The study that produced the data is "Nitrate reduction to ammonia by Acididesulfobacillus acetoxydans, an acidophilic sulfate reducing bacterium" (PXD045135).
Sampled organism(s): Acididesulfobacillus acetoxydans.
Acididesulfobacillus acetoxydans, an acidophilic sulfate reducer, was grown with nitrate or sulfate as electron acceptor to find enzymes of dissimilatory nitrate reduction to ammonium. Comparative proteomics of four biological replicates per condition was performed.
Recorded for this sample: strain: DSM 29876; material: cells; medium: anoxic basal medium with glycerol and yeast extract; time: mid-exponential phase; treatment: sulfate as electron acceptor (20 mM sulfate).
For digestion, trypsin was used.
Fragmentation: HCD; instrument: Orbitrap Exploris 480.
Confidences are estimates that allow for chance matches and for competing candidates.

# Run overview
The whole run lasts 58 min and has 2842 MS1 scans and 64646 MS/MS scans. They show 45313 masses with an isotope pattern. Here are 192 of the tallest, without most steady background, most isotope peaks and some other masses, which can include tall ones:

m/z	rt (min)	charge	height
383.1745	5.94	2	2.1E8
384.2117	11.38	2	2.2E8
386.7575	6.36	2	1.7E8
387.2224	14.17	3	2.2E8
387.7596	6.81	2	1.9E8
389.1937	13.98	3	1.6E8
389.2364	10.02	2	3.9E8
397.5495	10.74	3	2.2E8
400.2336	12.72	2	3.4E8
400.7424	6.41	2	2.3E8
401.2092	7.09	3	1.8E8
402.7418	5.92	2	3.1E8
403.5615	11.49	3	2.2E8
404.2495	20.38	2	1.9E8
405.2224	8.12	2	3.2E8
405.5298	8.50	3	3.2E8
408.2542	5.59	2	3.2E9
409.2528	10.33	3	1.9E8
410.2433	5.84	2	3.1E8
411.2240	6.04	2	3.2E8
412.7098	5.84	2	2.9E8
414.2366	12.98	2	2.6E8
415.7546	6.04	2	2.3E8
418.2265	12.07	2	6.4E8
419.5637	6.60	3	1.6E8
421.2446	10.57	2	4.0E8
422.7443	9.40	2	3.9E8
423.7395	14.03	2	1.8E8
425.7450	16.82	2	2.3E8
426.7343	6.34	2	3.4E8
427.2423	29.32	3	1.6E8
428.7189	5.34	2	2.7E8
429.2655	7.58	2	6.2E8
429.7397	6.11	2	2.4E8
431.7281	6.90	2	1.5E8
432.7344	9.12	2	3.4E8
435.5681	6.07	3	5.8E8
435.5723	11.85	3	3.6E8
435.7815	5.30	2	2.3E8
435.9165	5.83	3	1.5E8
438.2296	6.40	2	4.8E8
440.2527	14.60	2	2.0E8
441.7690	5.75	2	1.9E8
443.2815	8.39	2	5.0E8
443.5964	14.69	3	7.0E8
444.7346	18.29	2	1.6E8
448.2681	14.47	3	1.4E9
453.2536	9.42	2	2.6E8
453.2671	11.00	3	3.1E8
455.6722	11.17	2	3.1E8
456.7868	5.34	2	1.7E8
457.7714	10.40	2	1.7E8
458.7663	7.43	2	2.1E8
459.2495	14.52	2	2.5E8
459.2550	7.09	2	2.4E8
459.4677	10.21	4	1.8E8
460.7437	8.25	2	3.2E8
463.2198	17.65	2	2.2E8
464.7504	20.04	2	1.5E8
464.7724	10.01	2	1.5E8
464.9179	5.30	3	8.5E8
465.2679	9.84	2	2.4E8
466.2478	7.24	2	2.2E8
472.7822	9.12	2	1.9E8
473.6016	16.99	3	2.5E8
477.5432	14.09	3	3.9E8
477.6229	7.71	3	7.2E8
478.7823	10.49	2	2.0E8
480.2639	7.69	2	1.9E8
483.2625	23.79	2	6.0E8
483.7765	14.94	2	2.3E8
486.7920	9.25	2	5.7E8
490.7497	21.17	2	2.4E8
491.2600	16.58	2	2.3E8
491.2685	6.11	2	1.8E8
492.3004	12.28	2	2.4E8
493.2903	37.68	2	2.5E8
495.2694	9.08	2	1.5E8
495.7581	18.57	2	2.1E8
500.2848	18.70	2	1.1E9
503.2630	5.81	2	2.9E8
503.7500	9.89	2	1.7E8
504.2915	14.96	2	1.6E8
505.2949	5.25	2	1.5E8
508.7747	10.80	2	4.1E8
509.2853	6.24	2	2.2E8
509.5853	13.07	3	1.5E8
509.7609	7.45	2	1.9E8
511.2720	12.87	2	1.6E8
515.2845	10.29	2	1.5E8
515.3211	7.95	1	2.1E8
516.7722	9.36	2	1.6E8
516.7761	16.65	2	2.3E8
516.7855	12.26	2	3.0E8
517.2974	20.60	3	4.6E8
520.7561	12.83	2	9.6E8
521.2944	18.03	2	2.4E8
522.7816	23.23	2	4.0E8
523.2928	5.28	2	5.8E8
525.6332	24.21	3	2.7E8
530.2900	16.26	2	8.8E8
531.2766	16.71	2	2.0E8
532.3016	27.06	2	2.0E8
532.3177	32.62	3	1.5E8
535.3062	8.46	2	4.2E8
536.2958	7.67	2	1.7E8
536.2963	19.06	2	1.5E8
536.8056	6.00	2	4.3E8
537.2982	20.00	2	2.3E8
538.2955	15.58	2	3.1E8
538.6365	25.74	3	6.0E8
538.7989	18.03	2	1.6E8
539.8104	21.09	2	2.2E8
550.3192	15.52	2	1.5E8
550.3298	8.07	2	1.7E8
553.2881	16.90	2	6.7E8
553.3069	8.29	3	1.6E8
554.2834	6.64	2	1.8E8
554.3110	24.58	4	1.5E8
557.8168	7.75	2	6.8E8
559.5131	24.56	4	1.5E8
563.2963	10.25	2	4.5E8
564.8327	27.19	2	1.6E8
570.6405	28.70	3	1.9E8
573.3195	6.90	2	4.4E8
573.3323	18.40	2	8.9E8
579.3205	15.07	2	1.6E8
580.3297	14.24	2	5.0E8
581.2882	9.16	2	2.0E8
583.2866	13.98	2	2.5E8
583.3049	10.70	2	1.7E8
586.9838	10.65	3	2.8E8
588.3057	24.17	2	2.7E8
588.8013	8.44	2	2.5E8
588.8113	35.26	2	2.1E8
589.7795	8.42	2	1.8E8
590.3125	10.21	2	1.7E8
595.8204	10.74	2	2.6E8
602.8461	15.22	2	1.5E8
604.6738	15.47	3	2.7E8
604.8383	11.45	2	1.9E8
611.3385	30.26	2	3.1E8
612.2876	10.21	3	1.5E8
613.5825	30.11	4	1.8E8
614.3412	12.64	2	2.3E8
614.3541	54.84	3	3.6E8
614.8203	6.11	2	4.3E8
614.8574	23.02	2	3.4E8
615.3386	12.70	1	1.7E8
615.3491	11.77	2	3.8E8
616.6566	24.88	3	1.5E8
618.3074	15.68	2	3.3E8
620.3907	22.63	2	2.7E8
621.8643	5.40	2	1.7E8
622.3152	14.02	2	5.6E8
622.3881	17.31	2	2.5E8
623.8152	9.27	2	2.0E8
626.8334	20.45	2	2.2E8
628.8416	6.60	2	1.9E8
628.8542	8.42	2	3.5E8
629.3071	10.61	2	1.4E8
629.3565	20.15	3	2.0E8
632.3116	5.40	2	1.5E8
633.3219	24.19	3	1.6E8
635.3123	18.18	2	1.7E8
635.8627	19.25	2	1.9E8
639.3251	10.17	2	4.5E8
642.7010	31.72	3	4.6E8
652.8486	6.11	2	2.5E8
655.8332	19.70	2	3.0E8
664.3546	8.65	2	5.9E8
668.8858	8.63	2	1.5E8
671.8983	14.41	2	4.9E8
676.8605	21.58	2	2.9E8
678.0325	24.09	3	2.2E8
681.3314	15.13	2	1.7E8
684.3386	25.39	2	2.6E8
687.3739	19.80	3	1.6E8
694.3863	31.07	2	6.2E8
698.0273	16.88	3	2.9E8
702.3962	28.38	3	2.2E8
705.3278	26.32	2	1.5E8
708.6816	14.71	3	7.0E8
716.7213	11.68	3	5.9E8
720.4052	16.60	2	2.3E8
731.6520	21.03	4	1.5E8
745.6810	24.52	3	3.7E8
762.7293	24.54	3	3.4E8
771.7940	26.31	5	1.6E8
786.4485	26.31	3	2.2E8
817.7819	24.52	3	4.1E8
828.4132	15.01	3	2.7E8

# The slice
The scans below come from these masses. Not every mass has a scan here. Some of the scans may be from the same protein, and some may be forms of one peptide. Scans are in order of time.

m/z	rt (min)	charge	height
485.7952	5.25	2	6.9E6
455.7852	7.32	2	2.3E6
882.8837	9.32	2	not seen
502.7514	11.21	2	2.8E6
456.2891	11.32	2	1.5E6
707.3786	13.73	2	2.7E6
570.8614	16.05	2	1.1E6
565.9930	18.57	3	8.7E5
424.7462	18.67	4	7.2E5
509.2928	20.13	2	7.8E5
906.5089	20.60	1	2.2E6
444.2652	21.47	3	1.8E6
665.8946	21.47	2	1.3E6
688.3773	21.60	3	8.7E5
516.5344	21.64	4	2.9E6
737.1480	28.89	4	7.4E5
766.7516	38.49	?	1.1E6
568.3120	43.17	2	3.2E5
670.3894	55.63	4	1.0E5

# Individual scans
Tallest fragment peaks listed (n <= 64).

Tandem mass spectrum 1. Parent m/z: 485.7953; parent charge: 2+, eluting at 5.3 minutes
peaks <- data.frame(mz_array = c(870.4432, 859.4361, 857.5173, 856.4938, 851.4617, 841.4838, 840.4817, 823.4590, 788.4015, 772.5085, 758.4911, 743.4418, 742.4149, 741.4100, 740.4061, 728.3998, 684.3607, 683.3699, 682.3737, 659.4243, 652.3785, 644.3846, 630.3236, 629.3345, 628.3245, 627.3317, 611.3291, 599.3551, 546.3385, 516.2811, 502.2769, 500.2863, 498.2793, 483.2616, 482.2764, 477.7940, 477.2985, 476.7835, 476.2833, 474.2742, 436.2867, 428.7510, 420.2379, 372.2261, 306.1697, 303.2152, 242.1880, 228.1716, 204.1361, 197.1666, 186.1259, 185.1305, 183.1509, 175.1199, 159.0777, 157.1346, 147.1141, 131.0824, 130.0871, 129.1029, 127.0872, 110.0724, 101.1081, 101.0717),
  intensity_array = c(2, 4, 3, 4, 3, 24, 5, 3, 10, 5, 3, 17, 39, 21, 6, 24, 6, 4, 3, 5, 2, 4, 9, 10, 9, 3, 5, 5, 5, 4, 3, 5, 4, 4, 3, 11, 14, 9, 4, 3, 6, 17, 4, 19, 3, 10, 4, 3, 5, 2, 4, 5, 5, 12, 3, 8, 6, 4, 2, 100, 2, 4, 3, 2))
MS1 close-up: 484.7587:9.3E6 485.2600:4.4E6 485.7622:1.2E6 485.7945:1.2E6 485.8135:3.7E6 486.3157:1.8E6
Leading candidate: IKEVQPAGK with an M+1 precursor
Reliability: 99%
Protein: Methionyl-tRNA formyltransferase (fmt, A0A8S0X0T5)
Peak labels:
* 147.1141 = y1 +K
* 204.1361 = y2 +G
* 372.2261 = y4 +PA
* 500.2863 = y5 +Q
* 599.3551 = y6 +V
* 728.3998 = y7 +E
* 856.4938 = y8 +K
* 428.7510 = y8^2+
* 242.1880 = b2 +IK
* 129.1029 = y1-H2O
* 130.0871 = y1-NH3
* 186.1259 = y2-H2O
* 483.2616 = y5-NH3
* 420.2379 = y8-NH3^2+
* 476.2833 = precursor-H2O^2+
* 476.7835 = precursor-NH3^2+
* 101.0717 = imm. Q
* 101.1081 = imm. K

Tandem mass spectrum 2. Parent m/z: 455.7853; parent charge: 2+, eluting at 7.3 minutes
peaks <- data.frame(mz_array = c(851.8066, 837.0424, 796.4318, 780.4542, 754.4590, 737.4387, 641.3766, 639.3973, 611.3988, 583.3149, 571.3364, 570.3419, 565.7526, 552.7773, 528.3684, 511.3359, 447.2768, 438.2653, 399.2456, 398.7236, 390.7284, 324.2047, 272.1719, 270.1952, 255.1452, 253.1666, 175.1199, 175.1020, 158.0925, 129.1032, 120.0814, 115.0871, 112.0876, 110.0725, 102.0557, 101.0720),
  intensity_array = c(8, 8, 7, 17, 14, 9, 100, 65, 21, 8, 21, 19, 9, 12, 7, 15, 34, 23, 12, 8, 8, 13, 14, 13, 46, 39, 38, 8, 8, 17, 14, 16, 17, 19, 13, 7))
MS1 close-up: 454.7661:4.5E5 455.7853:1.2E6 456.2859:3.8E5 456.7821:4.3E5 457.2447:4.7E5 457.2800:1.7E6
Leading candidate: LRALGQPR
Reliability: 99%
Protein: CRISPR associated protein Cas6 (DEACI_0128, A0A8S0W543)
Peak labels:
* 175.1199 = y1 +R
* 272.1719 = y2 +P
* 570.3419 = y5 +LGQ
* 641.3766 = y6 +A
* 399.2456 = y7^2+ +R
* 270.1952 = b2 +LR
* 511.3359 = b5 +ALG
* 639.3973 = b6 +Q
* 158.0925 = y1-NH3
* 255.1452 = y2-NH3
* 780.4542 = y7-NH3
* 390.7284 = y7-NH3^2+
* 253.1666 = b2-NH3
* 324.2047 = b3-NH3
* 611.3988 = a6
* 447.2768 = precursor-NH3^2+
* 101.0720 = imm. Q
* 112.0876 = imm. R-NH3

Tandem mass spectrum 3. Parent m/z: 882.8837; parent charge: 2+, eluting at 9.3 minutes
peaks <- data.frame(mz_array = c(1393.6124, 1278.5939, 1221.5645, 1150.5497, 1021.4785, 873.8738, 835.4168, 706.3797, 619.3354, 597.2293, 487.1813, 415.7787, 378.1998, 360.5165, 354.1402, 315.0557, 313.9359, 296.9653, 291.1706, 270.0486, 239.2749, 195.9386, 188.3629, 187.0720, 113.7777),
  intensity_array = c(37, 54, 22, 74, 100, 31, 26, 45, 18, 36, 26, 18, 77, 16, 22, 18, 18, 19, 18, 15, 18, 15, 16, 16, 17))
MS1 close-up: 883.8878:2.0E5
Leading candidate: AGGGEDGAEGEESGAISGSK
Reliability: 90%
Protein: Lipopolysaccharide assembly protein A domain (DEACI_2371, A0A8S0WP58)
Peak labels:
* 291.1706 = y3 +GSK
* 378.1998 = y4 +S
* 619.3354 = y7 +GAI
* 706.3797 = y8 +S
* 835.4168 = y9 +E
* 1021.4785 = y11 +GE
* 1221.5645 = y13 +AE
* 1278.5939 = y14 +G
* 1393.6124 = y15 +D
* 487.1813 = b6
* 354.1402 = b5-H2O
* 597.2293 = b8-H2O
* 873.8738 = precursor-H2O^2+
* 187.0720 = internal-GE

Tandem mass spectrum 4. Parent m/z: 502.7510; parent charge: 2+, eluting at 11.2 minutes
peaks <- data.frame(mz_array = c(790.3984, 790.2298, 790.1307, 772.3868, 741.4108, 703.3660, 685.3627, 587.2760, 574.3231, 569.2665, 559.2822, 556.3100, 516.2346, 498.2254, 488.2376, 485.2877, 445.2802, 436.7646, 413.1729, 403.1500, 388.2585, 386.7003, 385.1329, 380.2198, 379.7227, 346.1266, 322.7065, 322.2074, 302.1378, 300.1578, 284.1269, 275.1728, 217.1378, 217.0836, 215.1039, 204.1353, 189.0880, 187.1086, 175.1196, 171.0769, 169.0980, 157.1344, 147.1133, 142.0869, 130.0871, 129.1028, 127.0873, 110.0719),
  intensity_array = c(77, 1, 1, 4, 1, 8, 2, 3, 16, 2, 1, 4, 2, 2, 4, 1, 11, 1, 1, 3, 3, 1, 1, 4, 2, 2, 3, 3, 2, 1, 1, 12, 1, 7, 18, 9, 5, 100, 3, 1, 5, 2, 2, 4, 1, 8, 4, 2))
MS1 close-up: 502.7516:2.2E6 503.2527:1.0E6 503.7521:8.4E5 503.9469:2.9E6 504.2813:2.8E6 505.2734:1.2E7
Leading candidate: DVSEEGLAGK
Reliability: 99%
Protein: CRISPR associated protein Cas6 (DEACI_0128, A0A8S0W543)
Peak labels:
* 147.1133 = y1 +K
* 204.1353 = y2 +G
* 275.1728 = y3 +A
* 388.2585 = y4 +L
* 445.2802 = y5 +G
* 574.3231 = y6 +E
* 703.3660 = y7 +E
* 790.3984 = y8 +S
* 215.1039 = b2 +DV
* 302.1378 = b3 +S
* 129.1028 = y1-H2O
* 130.0871 = y1-NH3
* 556.3100 = y6-H2O
* 772.3868 = y8-H2O
* 386.7003 = y8-H2O^2+
* 284.1269 = b3-H2O
* 413.1729 = b4-H2O
* 187.1086 = a2
* 189.0880 = internal-SE-CO
* 217.0836 = internal-SE
* 300.1578 = internal-EGL
* 346.1266 = internal-SEE
* 403.1500 = internal-SEEG

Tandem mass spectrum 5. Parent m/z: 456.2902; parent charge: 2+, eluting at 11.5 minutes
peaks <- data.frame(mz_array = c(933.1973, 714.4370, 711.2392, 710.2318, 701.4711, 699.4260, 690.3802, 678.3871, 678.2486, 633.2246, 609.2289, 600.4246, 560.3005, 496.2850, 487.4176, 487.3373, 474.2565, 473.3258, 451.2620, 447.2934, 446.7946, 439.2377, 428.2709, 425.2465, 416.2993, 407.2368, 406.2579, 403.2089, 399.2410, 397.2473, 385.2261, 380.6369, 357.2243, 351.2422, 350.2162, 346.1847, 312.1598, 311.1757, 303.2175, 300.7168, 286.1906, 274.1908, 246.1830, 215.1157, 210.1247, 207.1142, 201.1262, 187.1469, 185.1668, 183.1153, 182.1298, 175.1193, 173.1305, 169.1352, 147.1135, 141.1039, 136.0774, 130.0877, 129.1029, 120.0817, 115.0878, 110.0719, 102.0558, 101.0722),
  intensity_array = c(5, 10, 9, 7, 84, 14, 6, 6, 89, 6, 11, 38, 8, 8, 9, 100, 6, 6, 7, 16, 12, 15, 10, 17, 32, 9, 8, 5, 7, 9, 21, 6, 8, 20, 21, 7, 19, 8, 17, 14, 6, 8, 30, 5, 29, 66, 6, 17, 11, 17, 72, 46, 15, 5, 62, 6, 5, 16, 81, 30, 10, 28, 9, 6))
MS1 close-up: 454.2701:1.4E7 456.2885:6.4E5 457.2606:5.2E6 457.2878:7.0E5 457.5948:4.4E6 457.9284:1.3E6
Leading candidate: (pyro)-QVTLAIKR
Reliability: 99%
Protein: Small ribosomal subunit protein bS18 (rpsR, A0A8S0W1R9)
Peak labels:
* 175.1193 = y1 +R
* 303.2175 = y2 +K
* 416.2993 = y3 +I
* 487.3373 = y4 +A
* 600.4246 = y5 +L
* 300.7168 = y5^2+
* 701.4711 = y6 +T
* 351.2422 = y6^2+
* 312.1598 = b3 +(pyro)-QVT
* 425.2465 = b4 +L
* 496.2850 = b5 +A
* 286.1906 = y2-NH3
* 407.2368 = b4-H2O
* 183.1153 = a2
* 397.2473 = a4
* 447.2934 = precursor-H2O^2+
* 101.0722 = imm. Q

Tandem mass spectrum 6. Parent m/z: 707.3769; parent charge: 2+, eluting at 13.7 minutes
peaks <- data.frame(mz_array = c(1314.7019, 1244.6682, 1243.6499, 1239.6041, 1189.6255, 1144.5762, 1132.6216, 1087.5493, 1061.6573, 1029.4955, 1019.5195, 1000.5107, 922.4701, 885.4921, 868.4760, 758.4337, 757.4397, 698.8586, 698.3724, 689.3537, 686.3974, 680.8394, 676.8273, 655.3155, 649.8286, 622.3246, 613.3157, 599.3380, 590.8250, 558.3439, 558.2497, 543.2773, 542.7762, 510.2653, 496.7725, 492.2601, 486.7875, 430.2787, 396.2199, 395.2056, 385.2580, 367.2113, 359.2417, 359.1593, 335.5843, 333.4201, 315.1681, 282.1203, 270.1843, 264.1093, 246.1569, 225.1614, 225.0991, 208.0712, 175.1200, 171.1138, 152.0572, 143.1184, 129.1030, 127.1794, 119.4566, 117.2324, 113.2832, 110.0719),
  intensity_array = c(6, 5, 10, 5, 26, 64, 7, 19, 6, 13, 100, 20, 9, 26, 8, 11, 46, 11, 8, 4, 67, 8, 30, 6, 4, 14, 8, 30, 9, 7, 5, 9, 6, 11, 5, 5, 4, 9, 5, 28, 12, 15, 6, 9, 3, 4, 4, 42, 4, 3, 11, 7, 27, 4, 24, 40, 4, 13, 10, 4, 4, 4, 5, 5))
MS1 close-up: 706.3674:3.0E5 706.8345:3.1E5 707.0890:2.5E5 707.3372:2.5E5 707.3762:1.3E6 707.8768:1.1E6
Leading candidate: VAVGSDQAGAQALAR
Reliability: 99%
Protein: Phosphoribosylglycinamide formyltransferase (purN, A0A8S0WFE9)
Peak labels:
* 175.1200 = y1 +R
* 246.1569 = y2 +A
* 359.2417 = y3 +L
* 430.2787 = y4 +A
* 558.3439 = y5 +Q
* 686.3974 = y7 +GA
* 757.4397 = y8 +A
* 885.4921 = y9 +Q
* 1000.5107 = y10 +D
* 1087.5493 = y11 +S
* 1144.5762 = y12 +G
* 1243.6499 = y13 +V
* 622.3246 = y13^2+
* 1314.7019 = y14 +A
* 171.1138 = b2 +VA
* 270.1843 = b3 +V
* 868.4760 = y9-NH3
* 613.3157 = y13-H2O^2+
* 396.2199 = b5-H2O
* 143.1184 = a2
* 698.3724 = precursor-H2O^2+
* 698.8586 = precursor-NH3^2+
* 315.1681 = internal-AVGS
* 359.1593 = internal-VGSD

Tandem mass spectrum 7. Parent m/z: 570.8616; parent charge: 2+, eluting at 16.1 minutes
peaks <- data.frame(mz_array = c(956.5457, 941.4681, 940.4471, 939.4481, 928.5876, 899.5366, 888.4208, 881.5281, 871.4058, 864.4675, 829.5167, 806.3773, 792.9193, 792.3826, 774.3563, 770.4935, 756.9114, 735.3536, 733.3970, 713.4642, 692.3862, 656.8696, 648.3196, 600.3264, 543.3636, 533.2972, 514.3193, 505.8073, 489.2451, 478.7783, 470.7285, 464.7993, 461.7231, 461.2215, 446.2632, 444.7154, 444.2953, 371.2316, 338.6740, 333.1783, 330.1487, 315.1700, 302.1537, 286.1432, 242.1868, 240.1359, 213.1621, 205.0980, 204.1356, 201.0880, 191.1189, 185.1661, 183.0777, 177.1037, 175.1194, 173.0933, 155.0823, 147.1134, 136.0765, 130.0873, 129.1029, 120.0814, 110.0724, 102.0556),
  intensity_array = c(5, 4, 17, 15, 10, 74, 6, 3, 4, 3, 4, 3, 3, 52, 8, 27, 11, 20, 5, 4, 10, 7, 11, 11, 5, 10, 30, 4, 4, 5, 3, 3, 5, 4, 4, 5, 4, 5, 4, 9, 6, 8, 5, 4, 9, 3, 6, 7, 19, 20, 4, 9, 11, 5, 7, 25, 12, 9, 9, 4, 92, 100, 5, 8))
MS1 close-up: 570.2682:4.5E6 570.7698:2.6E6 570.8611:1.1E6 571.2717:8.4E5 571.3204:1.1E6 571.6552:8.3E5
Leading candidate: IKEGGLVAVVR
Reliability: 99%
Protein: 2-dehydro-3-deoxy-phosphogluconate aldolase (DEACI_3294, A0A8S0Y402)
Peak labels:
* 175.1194 = y1 +R
* 444.2953 = y4 +AVV
* 543.3636 = y5 +V
* 713.4642 = y7 +GL
* 770.4935 = y8 +G
* 899.5366 = y9 +E
* 514.3193 = y10^2+ +K
* 242.1868 = b2 +IK
* 371.2316 = b3 +E
* 881.5281 = y9-H2O
* 505.8073 = y10-NH3^2+
* 315.1700 = internal-KEG
* 102.0556 = imm. E
Likely also present: EAFGSDSLEGK, charge 2, m/z 570.27; its peaks: y1 147.1134, b2 201.0880, y2 204.1356, y3 333.1783, y4 446.2632, y5 533.2972, y6 648.3196, y7 735.3536, y8 792.3826, y9 939.4481

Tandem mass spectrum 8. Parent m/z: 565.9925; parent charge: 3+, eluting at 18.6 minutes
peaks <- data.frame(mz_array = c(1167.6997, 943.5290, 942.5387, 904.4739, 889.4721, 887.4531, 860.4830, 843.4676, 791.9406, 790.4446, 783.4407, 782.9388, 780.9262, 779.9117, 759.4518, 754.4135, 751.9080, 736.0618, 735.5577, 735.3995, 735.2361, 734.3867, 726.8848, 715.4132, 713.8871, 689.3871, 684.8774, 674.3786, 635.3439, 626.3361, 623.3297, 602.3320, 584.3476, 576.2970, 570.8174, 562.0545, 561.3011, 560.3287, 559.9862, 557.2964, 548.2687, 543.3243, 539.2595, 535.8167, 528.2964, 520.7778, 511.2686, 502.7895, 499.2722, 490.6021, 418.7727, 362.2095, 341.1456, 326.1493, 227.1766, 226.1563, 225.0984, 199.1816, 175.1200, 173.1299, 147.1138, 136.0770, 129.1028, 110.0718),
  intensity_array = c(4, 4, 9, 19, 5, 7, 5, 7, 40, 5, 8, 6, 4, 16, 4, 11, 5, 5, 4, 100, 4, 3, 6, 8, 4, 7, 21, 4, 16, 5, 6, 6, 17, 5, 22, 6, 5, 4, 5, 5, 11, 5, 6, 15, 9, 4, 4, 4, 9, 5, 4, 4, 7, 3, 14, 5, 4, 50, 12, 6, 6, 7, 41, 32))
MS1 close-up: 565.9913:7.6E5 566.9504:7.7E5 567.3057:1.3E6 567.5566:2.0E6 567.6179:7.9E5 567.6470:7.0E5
Leading candidate: ILTVEHRLYPEAVR
Reliability: 99%
Protein: Phosphoribosylglycinamide formyltransferase (purN, A0A8S0WFE9)
Peak labels:
* 175.1200 = y1 +R
* 734.3867 = y6
* 570.8174 = y9^2+ +HRL
* 635.3439 = y10^2+ +E
* 684.8774 = y11^2+ +V
* 735.3995 = y12^2+ +T
* 490.6021 = y12^3+
* 791.9406 = y13^2+ +L
* 528.2964 = y13^3+
* 227.1766 = b2 +IL
* 626.3361 = y10-H2O^2+
* 726.8848 = y12-NH3^2+
* 782.9388 = y13-H2O^2+
* 199.1816 = a2
* 559.9862 = precursor-H2O^3+
* 110.0718 = imm. H
* 136.0770 = imm. Y
* 783.4407 = y13-H2O^2+ isotope
Likely also present: HSTGKPFPQDPKVQLNEAIR, charge 4, m/z 566.31; its peaks: b2 225.0984, b3 326.1493, b5 511.2686, y5 602.3320, y6 715.4132, y7 843.4676, y8 942.5387

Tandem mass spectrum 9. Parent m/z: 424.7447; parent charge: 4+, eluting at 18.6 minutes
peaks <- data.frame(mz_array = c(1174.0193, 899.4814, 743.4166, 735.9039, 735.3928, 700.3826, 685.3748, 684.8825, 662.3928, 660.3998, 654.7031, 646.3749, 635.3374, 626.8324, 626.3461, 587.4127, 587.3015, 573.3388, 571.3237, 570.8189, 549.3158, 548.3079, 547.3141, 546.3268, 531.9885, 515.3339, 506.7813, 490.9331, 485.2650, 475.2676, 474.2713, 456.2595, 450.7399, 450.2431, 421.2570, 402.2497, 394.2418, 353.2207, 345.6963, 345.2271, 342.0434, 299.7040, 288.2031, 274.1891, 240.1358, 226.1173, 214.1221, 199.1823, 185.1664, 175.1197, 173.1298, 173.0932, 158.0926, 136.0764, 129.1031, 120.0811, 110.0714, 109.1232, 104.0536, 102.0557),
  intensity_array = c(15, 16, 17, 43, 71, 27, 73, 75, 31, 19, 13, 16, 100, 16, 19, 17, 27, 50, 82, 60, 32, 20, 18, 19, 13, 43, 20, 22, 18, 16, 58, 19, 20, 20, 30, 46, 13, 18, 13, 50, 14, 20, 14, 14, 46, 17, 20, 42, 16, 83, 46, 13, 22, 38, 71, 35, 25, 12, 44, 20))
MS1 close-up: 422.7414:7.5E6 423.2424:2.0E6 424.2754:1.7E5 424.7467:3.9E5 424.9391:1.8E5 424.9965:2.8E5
The same neutral mass as scan 8, at another charge and at about the same time. The peaks in common include that scan's y1, y9^2+, y10^2+, y11^2+ and y12^2+.
Leading candidate: ILTVEHRLYPEAVR
Reliability: 99%
Protein: Phosphoribosylglycinamide formyltransferase (purN, A0A8S0WFE9)
Peak labels:
* 175.1197 = y1 +R
* 274.1891 = y2 +V
* 345.2271 = y3 +A
* 474.2713 = y4 +E
* 571.3237 = y5 +P
* 570.8189 = y9^2+
* 635.3374 = y10^2+ +E
* 684.8825 = y11^2+ +V
* 735.3928 = y12^2+ +T
* 158.0926 = y1-NH3
* 456.2595 = y4-H2O
* 626.3461 = y10-H2O^2+
* 626.8324 = y10-NH3^2+
* 199.1823 = a2
* 102.0557 = imm. E
* 110.0714 = imm. H
* 136.0764 = imm. Y

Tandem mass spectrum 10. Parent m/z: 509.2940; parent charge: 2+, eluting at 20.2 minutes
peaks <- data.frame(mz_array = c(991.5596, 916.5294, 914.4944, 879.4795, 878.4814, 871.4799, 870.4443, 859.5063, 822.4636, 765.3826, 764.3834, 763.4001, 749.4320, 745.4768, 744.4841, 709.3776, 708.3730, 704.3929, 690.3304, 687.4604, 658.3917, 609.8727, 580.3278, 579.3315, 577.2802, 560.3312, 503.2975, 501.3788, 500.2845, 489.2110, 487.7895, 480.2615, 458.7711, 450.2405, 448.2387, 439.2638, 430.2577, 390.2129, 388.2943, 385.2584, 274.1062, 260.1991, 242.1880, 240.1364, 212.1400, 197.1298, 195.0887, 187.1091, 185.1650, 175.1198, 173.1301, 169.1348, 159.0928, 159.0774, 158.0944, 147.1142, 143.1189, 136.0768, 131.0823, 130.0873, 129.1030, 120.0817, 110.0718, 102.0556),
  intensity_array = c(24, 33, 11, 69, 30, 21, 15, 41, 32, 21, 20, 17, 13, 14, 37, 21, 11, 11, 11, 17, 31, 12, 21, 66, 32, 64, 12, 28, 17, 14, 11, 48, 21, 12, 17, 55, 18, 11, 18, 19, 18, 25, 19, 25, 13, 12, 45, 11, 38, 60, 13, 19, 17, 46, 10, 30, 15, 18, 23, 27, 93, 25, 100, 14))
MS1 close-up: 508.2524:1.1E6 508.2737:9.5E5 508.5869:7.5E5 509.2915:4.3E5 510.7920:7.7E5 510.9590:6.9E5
Leading candidate: TGDGWLKIK
Reliability: 99%
Protein: Methionyl-tRNA formyltransferase (fmt, A0A8S0X0T5)
Peak labels:
* 147.1142 = y1 +K
* 260.1991 = y2 +I
* 388.2943 = y3 +K
* 501.3788 = y4 +L
* 687.4604 = y5 +W
* 744.4841 = y6 +G
* 859.5063 = y7 +D
* 430.2577 = y7^2+
* 916.5294 = y8 +G
* 458.7711 = y8^2+
* 159.0774 = b2 +TG
* 274.1062 = b3 +D
* 871.4799 = b8
* 129.1030 = y1-H2O
* 130.0873 = y1-NH3
* 242.1880 = y2-H2O
* 131.0823 = a2
* 500.2845 = precursor-H2O^2+
* 159.0928 = imm. W

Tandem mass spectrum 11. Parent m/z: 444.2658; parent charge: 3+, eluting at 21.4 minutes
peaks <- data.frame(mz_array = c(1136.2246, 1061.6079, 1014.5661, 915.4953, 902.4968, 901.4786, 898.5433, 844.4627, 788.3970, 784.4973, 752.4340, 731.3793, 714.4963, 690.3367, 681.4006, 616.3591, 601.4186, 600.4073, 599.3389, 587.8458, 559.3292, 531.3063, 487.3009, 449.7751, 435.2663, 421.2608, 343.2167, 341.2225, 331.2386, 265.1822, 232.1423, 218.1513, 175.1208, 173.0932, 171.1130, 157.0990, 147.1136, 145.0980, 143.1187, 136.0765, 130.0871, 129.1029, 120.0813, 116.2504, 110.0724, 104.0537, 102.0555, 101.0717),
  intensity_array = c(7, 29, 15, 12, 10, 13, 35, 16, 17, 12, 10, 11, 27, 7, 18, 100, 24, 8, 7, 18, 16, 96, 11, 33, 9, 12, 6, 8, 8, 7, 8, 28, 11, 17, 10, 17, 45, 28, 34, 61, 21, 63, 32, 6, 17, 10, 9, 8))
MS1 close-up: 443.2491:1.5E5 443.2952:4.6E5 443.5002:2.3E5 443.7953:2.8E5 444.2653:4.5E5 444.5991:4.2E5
Leading candidate: VGIYGGPKDILAK
Reliability: 99%
Protein: Elongator protein 3/MiaB/NifB (DEACI_1031, A0A8S0W266)
Peak labels:
* 147.1136 = y1 +K
* 218.1513 = y2 +A
* 331.2386 = y3 +L
* 784.4973 = y7
* 421.2608 = y8^2+ +G
* 898.5433 = y9 +G
* 449.7751 = y9^2+
* 1061.6079 = y10 +Y
* 531.3063 = y10^2+
* 587.8458 = y11^2+ +I
* 616.3591 = y12^2+ +G
* 157.0990 = b2 +VG
* 130.0871 = y1-NH3
* 129.1029 = a2
* 143.1187 = internal-GI-CO
* 171.1130 = internal-GI
* 136.0765 = imm. Y

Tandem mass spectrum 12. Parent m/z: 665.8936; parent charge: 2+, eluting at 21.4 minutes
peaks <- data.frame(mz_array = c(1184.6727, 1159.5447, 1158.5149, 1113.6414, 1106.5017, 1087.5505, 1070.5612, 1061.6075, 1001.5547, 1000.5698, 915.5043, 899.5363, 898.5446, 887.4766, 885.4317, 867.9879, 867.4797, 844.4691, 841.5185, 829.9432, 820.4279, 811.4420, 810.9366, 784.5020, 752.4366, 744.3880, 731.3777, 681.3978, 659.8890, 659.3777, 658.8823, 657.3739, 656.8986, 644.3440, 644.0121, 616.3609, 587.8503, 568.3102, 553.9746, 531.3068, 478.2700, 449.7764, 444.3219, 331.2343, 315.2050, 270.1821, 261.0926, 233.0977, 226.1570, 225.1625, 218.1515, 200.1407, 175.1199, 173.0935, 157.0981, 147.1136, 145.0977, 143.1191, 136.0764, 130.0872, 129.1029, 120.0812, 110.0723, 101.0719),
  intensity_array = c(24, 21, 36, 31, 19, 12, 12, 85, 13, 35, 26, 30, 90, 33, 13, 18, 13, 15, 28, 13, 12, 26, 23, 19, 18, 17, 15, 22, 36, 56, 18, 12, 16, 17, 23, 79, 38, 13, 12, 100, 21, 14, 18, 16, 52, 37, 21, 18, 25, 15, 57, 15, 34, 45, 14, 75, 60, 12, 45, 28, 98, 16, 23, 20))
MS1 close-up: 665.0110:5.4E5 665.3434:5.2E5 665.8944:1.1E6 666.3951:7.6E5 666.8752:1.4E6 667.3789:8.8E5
The same neutral mass as scan 11, in a different charge state and at about the same time. The peaks in common include scan 11's y3, y7, y9, y9^2+, y10, y10^2+, y11^2+ and y12^2+.
Leading candidate: VGIYGGPKDILAK
Reliability: 99%
Protein: Elongator protein 3/MiaB/NifB (DEACI_1031, A0A8S0W266)
Peak labels:
* 147.1136 = y1 +K
* 218.1515 = y2 +A
* 331.2343 = y3 +L
* 444.3219 = y4 +I
* 784.5020 = y7 +PKD
* 841.5185 = y8 +G
* 898.5446 = y9 +G
* 449.7764 = y9^2+
* 1061.6075 = y10 +Y
* 531.3068 = y10^2+
* 587.8503 = y11^2+ +I
* 616.3609 = y12^2+ +G
* 157.0981 = b2 +VG
* 270.1821 = b3 +I
* 644.3440 = b7
* 887.4766 = b9 +KD
* 1113.6414 = b11 +IL
* 1184.6727 = b12 +A
* 130.0872 = y1-NH3
* 200.1407 = y2-H2O
* 129.1029 = a2
* 656.8986 = precursor-H2O^2+
* 657.3739 = precursor-NH3^2+
* 226.1570 = internal-PK
* 136.0764 = imm. Y

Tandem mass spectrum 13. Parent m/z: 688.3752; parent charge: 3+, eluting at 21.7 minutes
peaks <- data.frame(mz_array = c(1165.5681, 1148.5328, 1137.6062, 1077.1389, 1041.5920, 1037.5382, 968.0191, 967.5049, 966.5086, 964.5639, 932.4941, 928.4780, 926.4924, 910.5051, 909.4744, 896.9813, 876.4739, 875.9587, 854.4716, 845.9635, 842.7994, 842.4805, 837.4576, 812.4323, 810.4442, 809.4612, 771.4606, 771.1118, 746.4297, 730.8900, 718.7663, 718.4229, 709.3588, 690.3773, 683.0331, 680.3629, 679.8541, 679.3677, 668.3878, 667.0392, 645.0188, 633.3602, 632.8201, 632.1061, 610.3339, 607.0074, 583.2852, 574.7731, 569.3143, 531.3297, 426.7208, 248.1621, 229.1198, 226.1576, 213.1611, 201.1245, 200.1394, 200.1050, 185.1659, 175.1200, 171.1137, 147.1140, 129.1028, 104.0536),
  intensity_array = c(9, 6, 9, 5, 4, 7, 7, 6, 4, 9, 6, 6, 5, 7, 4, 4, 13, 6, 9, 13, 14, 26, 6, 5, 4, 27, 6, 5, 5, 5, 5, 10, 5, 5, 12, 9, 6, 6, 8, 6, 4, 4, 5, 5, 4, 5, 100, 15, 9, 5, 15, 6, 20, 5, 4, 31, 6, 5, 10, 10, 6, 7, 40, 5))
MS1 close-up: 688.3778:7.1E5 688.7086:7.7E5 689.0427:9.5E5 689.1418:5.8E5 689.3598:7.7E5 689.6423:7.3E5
Leading candidate: KAAGLEELNPSVWHKEVR
Reliability: 90%
Protein: CRISPR associated protein Cas6 (DEACI_0128, A0A8S0W543)
Peak labels:
* 175.1200 = y1 +R
* 531.3297 = y4 +KEV
* 668.3878 = y5 +H
* 854.4716 = y6 +W
* 1137.6062 = y9 +PSV
* 569.3143 = y9^2+
* 896.9813 = y15^2+
* 932.4941 = y16^2+ +A
* 968.0191 = y17^2+ +A
* 200.1394 = b2 +KA
* 926.4924 = b9
* 837.4576 = y6-NH3
* 909.4744 = b9-NH3

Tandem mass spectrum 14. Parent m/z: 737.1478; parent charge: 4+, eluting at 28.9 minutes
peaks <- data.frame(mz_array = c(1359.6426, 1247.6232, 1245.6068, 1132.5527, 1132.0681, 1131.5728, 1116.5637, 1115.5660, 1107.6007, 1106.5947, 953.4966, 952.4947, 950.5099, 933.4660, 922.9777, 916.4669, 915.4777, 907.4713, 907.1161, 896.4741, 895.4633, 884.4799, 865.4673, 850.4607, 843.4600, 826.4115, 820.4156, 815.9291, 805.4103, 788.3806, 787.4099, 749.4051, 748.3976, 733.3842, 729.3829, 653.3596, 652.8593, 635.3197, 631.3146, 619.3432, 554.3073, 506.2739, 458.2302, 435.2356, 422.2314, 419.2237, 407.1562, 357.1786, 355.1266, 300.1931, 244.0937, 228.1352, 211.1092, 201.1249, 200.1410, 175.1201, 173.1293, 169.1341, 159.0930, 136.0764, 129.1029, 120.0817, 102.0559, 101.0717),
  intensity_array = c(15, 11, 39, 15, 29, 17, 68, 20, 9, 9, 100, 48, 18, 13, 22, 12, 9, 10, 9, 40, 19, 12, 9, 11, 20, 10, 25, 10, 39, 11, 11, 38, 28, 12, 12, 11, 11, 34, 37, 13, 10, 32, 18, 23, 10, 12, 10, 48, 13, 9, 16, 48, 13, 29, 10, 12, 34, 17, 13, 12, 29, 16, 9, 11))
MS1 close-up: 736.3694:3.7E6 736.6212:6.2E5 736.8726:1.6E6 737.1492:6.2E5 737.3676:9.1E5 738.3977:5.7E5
Leading candidate: TVVAVFKGPAQ(deam)TKEALEEIQGESLANSK
Reliability: 80%
Close rivals: TVVAVFKGPAQTKEALEEIQGESLANSK with an M+1 precursor 10%
Protein: Uncharacterized protein (DEACI_2578, A0A8S0WPN9)
Peak labels, assuming the first:
* 419.2237 = y4
* 619.3432 = y6 +SL
* 748.3976 = y7 +E
* 805.4103 = y8 +G
* 933.4660 = y9 +Q
* 201.1249 = b2 +TV
* 300.1931 = b3 +V
* 950.5099 = b18^2+
* 733.3842 = b21^3+ +IQG
* 129.1029 = y1-H2O
* 787.4099 = y8-H2O
* 788.3806 = y8-NH3
* 458.2302 = y9-H2O^2+
* 915.4777 = y17-NH3^2+
* 173.1293 = a2
* 101.0717 = imm. Q
* 102.0559 = imm. E
* 120.0817 = imm. F

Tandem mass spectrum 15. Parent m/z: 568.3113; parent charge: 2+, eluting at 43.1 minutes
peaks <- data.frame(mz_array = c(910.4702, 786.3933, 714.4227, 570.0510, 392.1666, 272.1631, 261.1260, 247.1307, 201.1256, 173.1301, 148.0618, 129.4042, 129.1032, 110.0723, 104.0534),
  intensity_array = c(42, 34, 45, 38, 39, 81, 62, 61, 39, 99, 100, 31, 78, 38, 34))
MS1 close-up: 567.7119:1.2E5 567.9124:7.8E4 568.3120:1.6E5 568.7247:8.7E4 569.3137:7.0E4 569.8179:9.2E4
Leading candidate: SIALLPYMVE
Reliability: 90%
Protein: Small ribosomal subunit protein bS18 (rpsR, A0A8S0W1R9)
Peak labels:
* 148.0618 = y1 +E
* 247.1307 = y2 +V
* 201.1256 = b2 +SI
* 272.1631 = b3 +A
* 173.1301 = a2
* 392.1666 = internal-PYM
* 104.0534 = imm. M

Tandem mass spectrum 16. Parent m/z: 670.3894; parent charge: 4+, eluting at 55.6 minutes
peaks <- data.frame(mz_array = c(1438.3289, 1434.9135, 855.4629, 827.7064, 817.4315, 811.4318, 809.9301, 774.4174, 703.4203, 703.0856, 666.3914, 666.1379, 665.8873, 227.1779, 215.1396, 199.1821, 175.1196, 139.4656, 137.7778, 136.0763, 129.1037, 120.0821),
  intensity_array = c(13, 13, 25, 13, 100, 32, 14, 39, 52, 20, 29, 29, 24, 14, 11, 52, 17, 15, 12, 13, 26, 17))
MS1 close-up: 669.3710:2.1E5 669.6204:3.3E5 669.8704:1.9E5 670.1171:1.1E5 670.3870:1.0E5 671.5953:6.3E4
Leading candidate: no peptide assigned

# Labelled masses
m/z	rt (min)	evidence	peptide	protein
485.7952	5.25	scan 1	IKEVQPAGK with an M+1 precursor	fmt
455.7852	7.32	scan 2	LRALGQPR	CRISPR associated protein Cas6 (A0A8S0W543)
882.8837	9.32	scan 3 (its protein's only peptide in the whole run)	AGGGEDGAEGEESGAISGSK	Lipopolysaccharide assembly protein A domain (A0A8S0WP58) (rests on one peptide)
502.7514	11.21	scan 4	DVSEEGLAGK	CRISPR associated protein Cas6 (A0A8S0W543)
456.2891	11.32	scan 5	(pyro)-QVTLAIKR	rpsR
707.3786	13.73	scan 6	VAVGSDQAGAQALAR	purN
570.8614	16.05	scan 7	IKEGGLVAVVR	2-dehydro-3-deoxy-phosphogluconate aldolase (A0A8S0Y402)
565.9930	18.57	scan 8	ILTVEHRLYPEAVR	purN
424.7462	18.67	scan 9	ILTVEHRLYPEAVR	purN
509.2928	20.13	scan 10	TGDGWLKIK	fmt
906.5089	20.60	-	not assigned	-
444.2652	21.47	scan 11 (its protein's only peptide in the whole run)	VGIYGGPKDILAK	Elongator protein 3/MiaB/NifB (A0A8S0W266) (rests on one peptide)
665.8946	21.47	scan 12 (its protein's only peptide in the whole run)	VGIYGGPKDILAK	Elongator protein 3/MiaB/NifB (A0A8S0W266) (rests on one peptide)
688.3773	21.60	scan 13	KAAGLEELNPSVWHKEVR	CRISPR associated protein Cas6 (A0A8S0W543)
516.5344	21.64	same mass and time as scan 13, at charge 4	KAAGLEELNPSVWHKEVR	CRISPR associated protein Cas6 (A0A8S0W543)
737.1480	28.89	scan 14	TVVAVFKGPAQ(deam)TKEALEEIQGESLANSK (uncertain)	Uncharacterized protein (A0A8S0WPN9)
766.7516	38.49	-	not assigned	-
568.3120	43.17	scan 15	SIALLPYMVE	rpsR
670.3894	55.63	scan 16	not assigned	-

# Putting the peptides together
- Scans 1 and 10: 2 peptides of Methionyl-tRNA formyltransferase (fmt, A0A8S0X0T5). These scans cover residues 344-359 of its 381 residues.
- Scans 2, 4 and 13: 3 peptides of CRISPR associated protein Cas6 (DEACI_0128, A0A8S0W543). These scans cover residues 185-202, 268-277 and 292-299 of its 351 residues.
- Scans 5 and 15: 2 peptides of Small ribosomal subunit protein bS18 (rpsR, A0A8S0W1R9). These scans cover residues 57-64 and 67-76 of its 76 residues.
- Scans 6, 8 and 9: 2 peptides of Phosphoribosylglycinamide formyltransferase (purN, A0A8S0WFE9). These scans cover residues 36-50 and 174-187 of its 210 residues.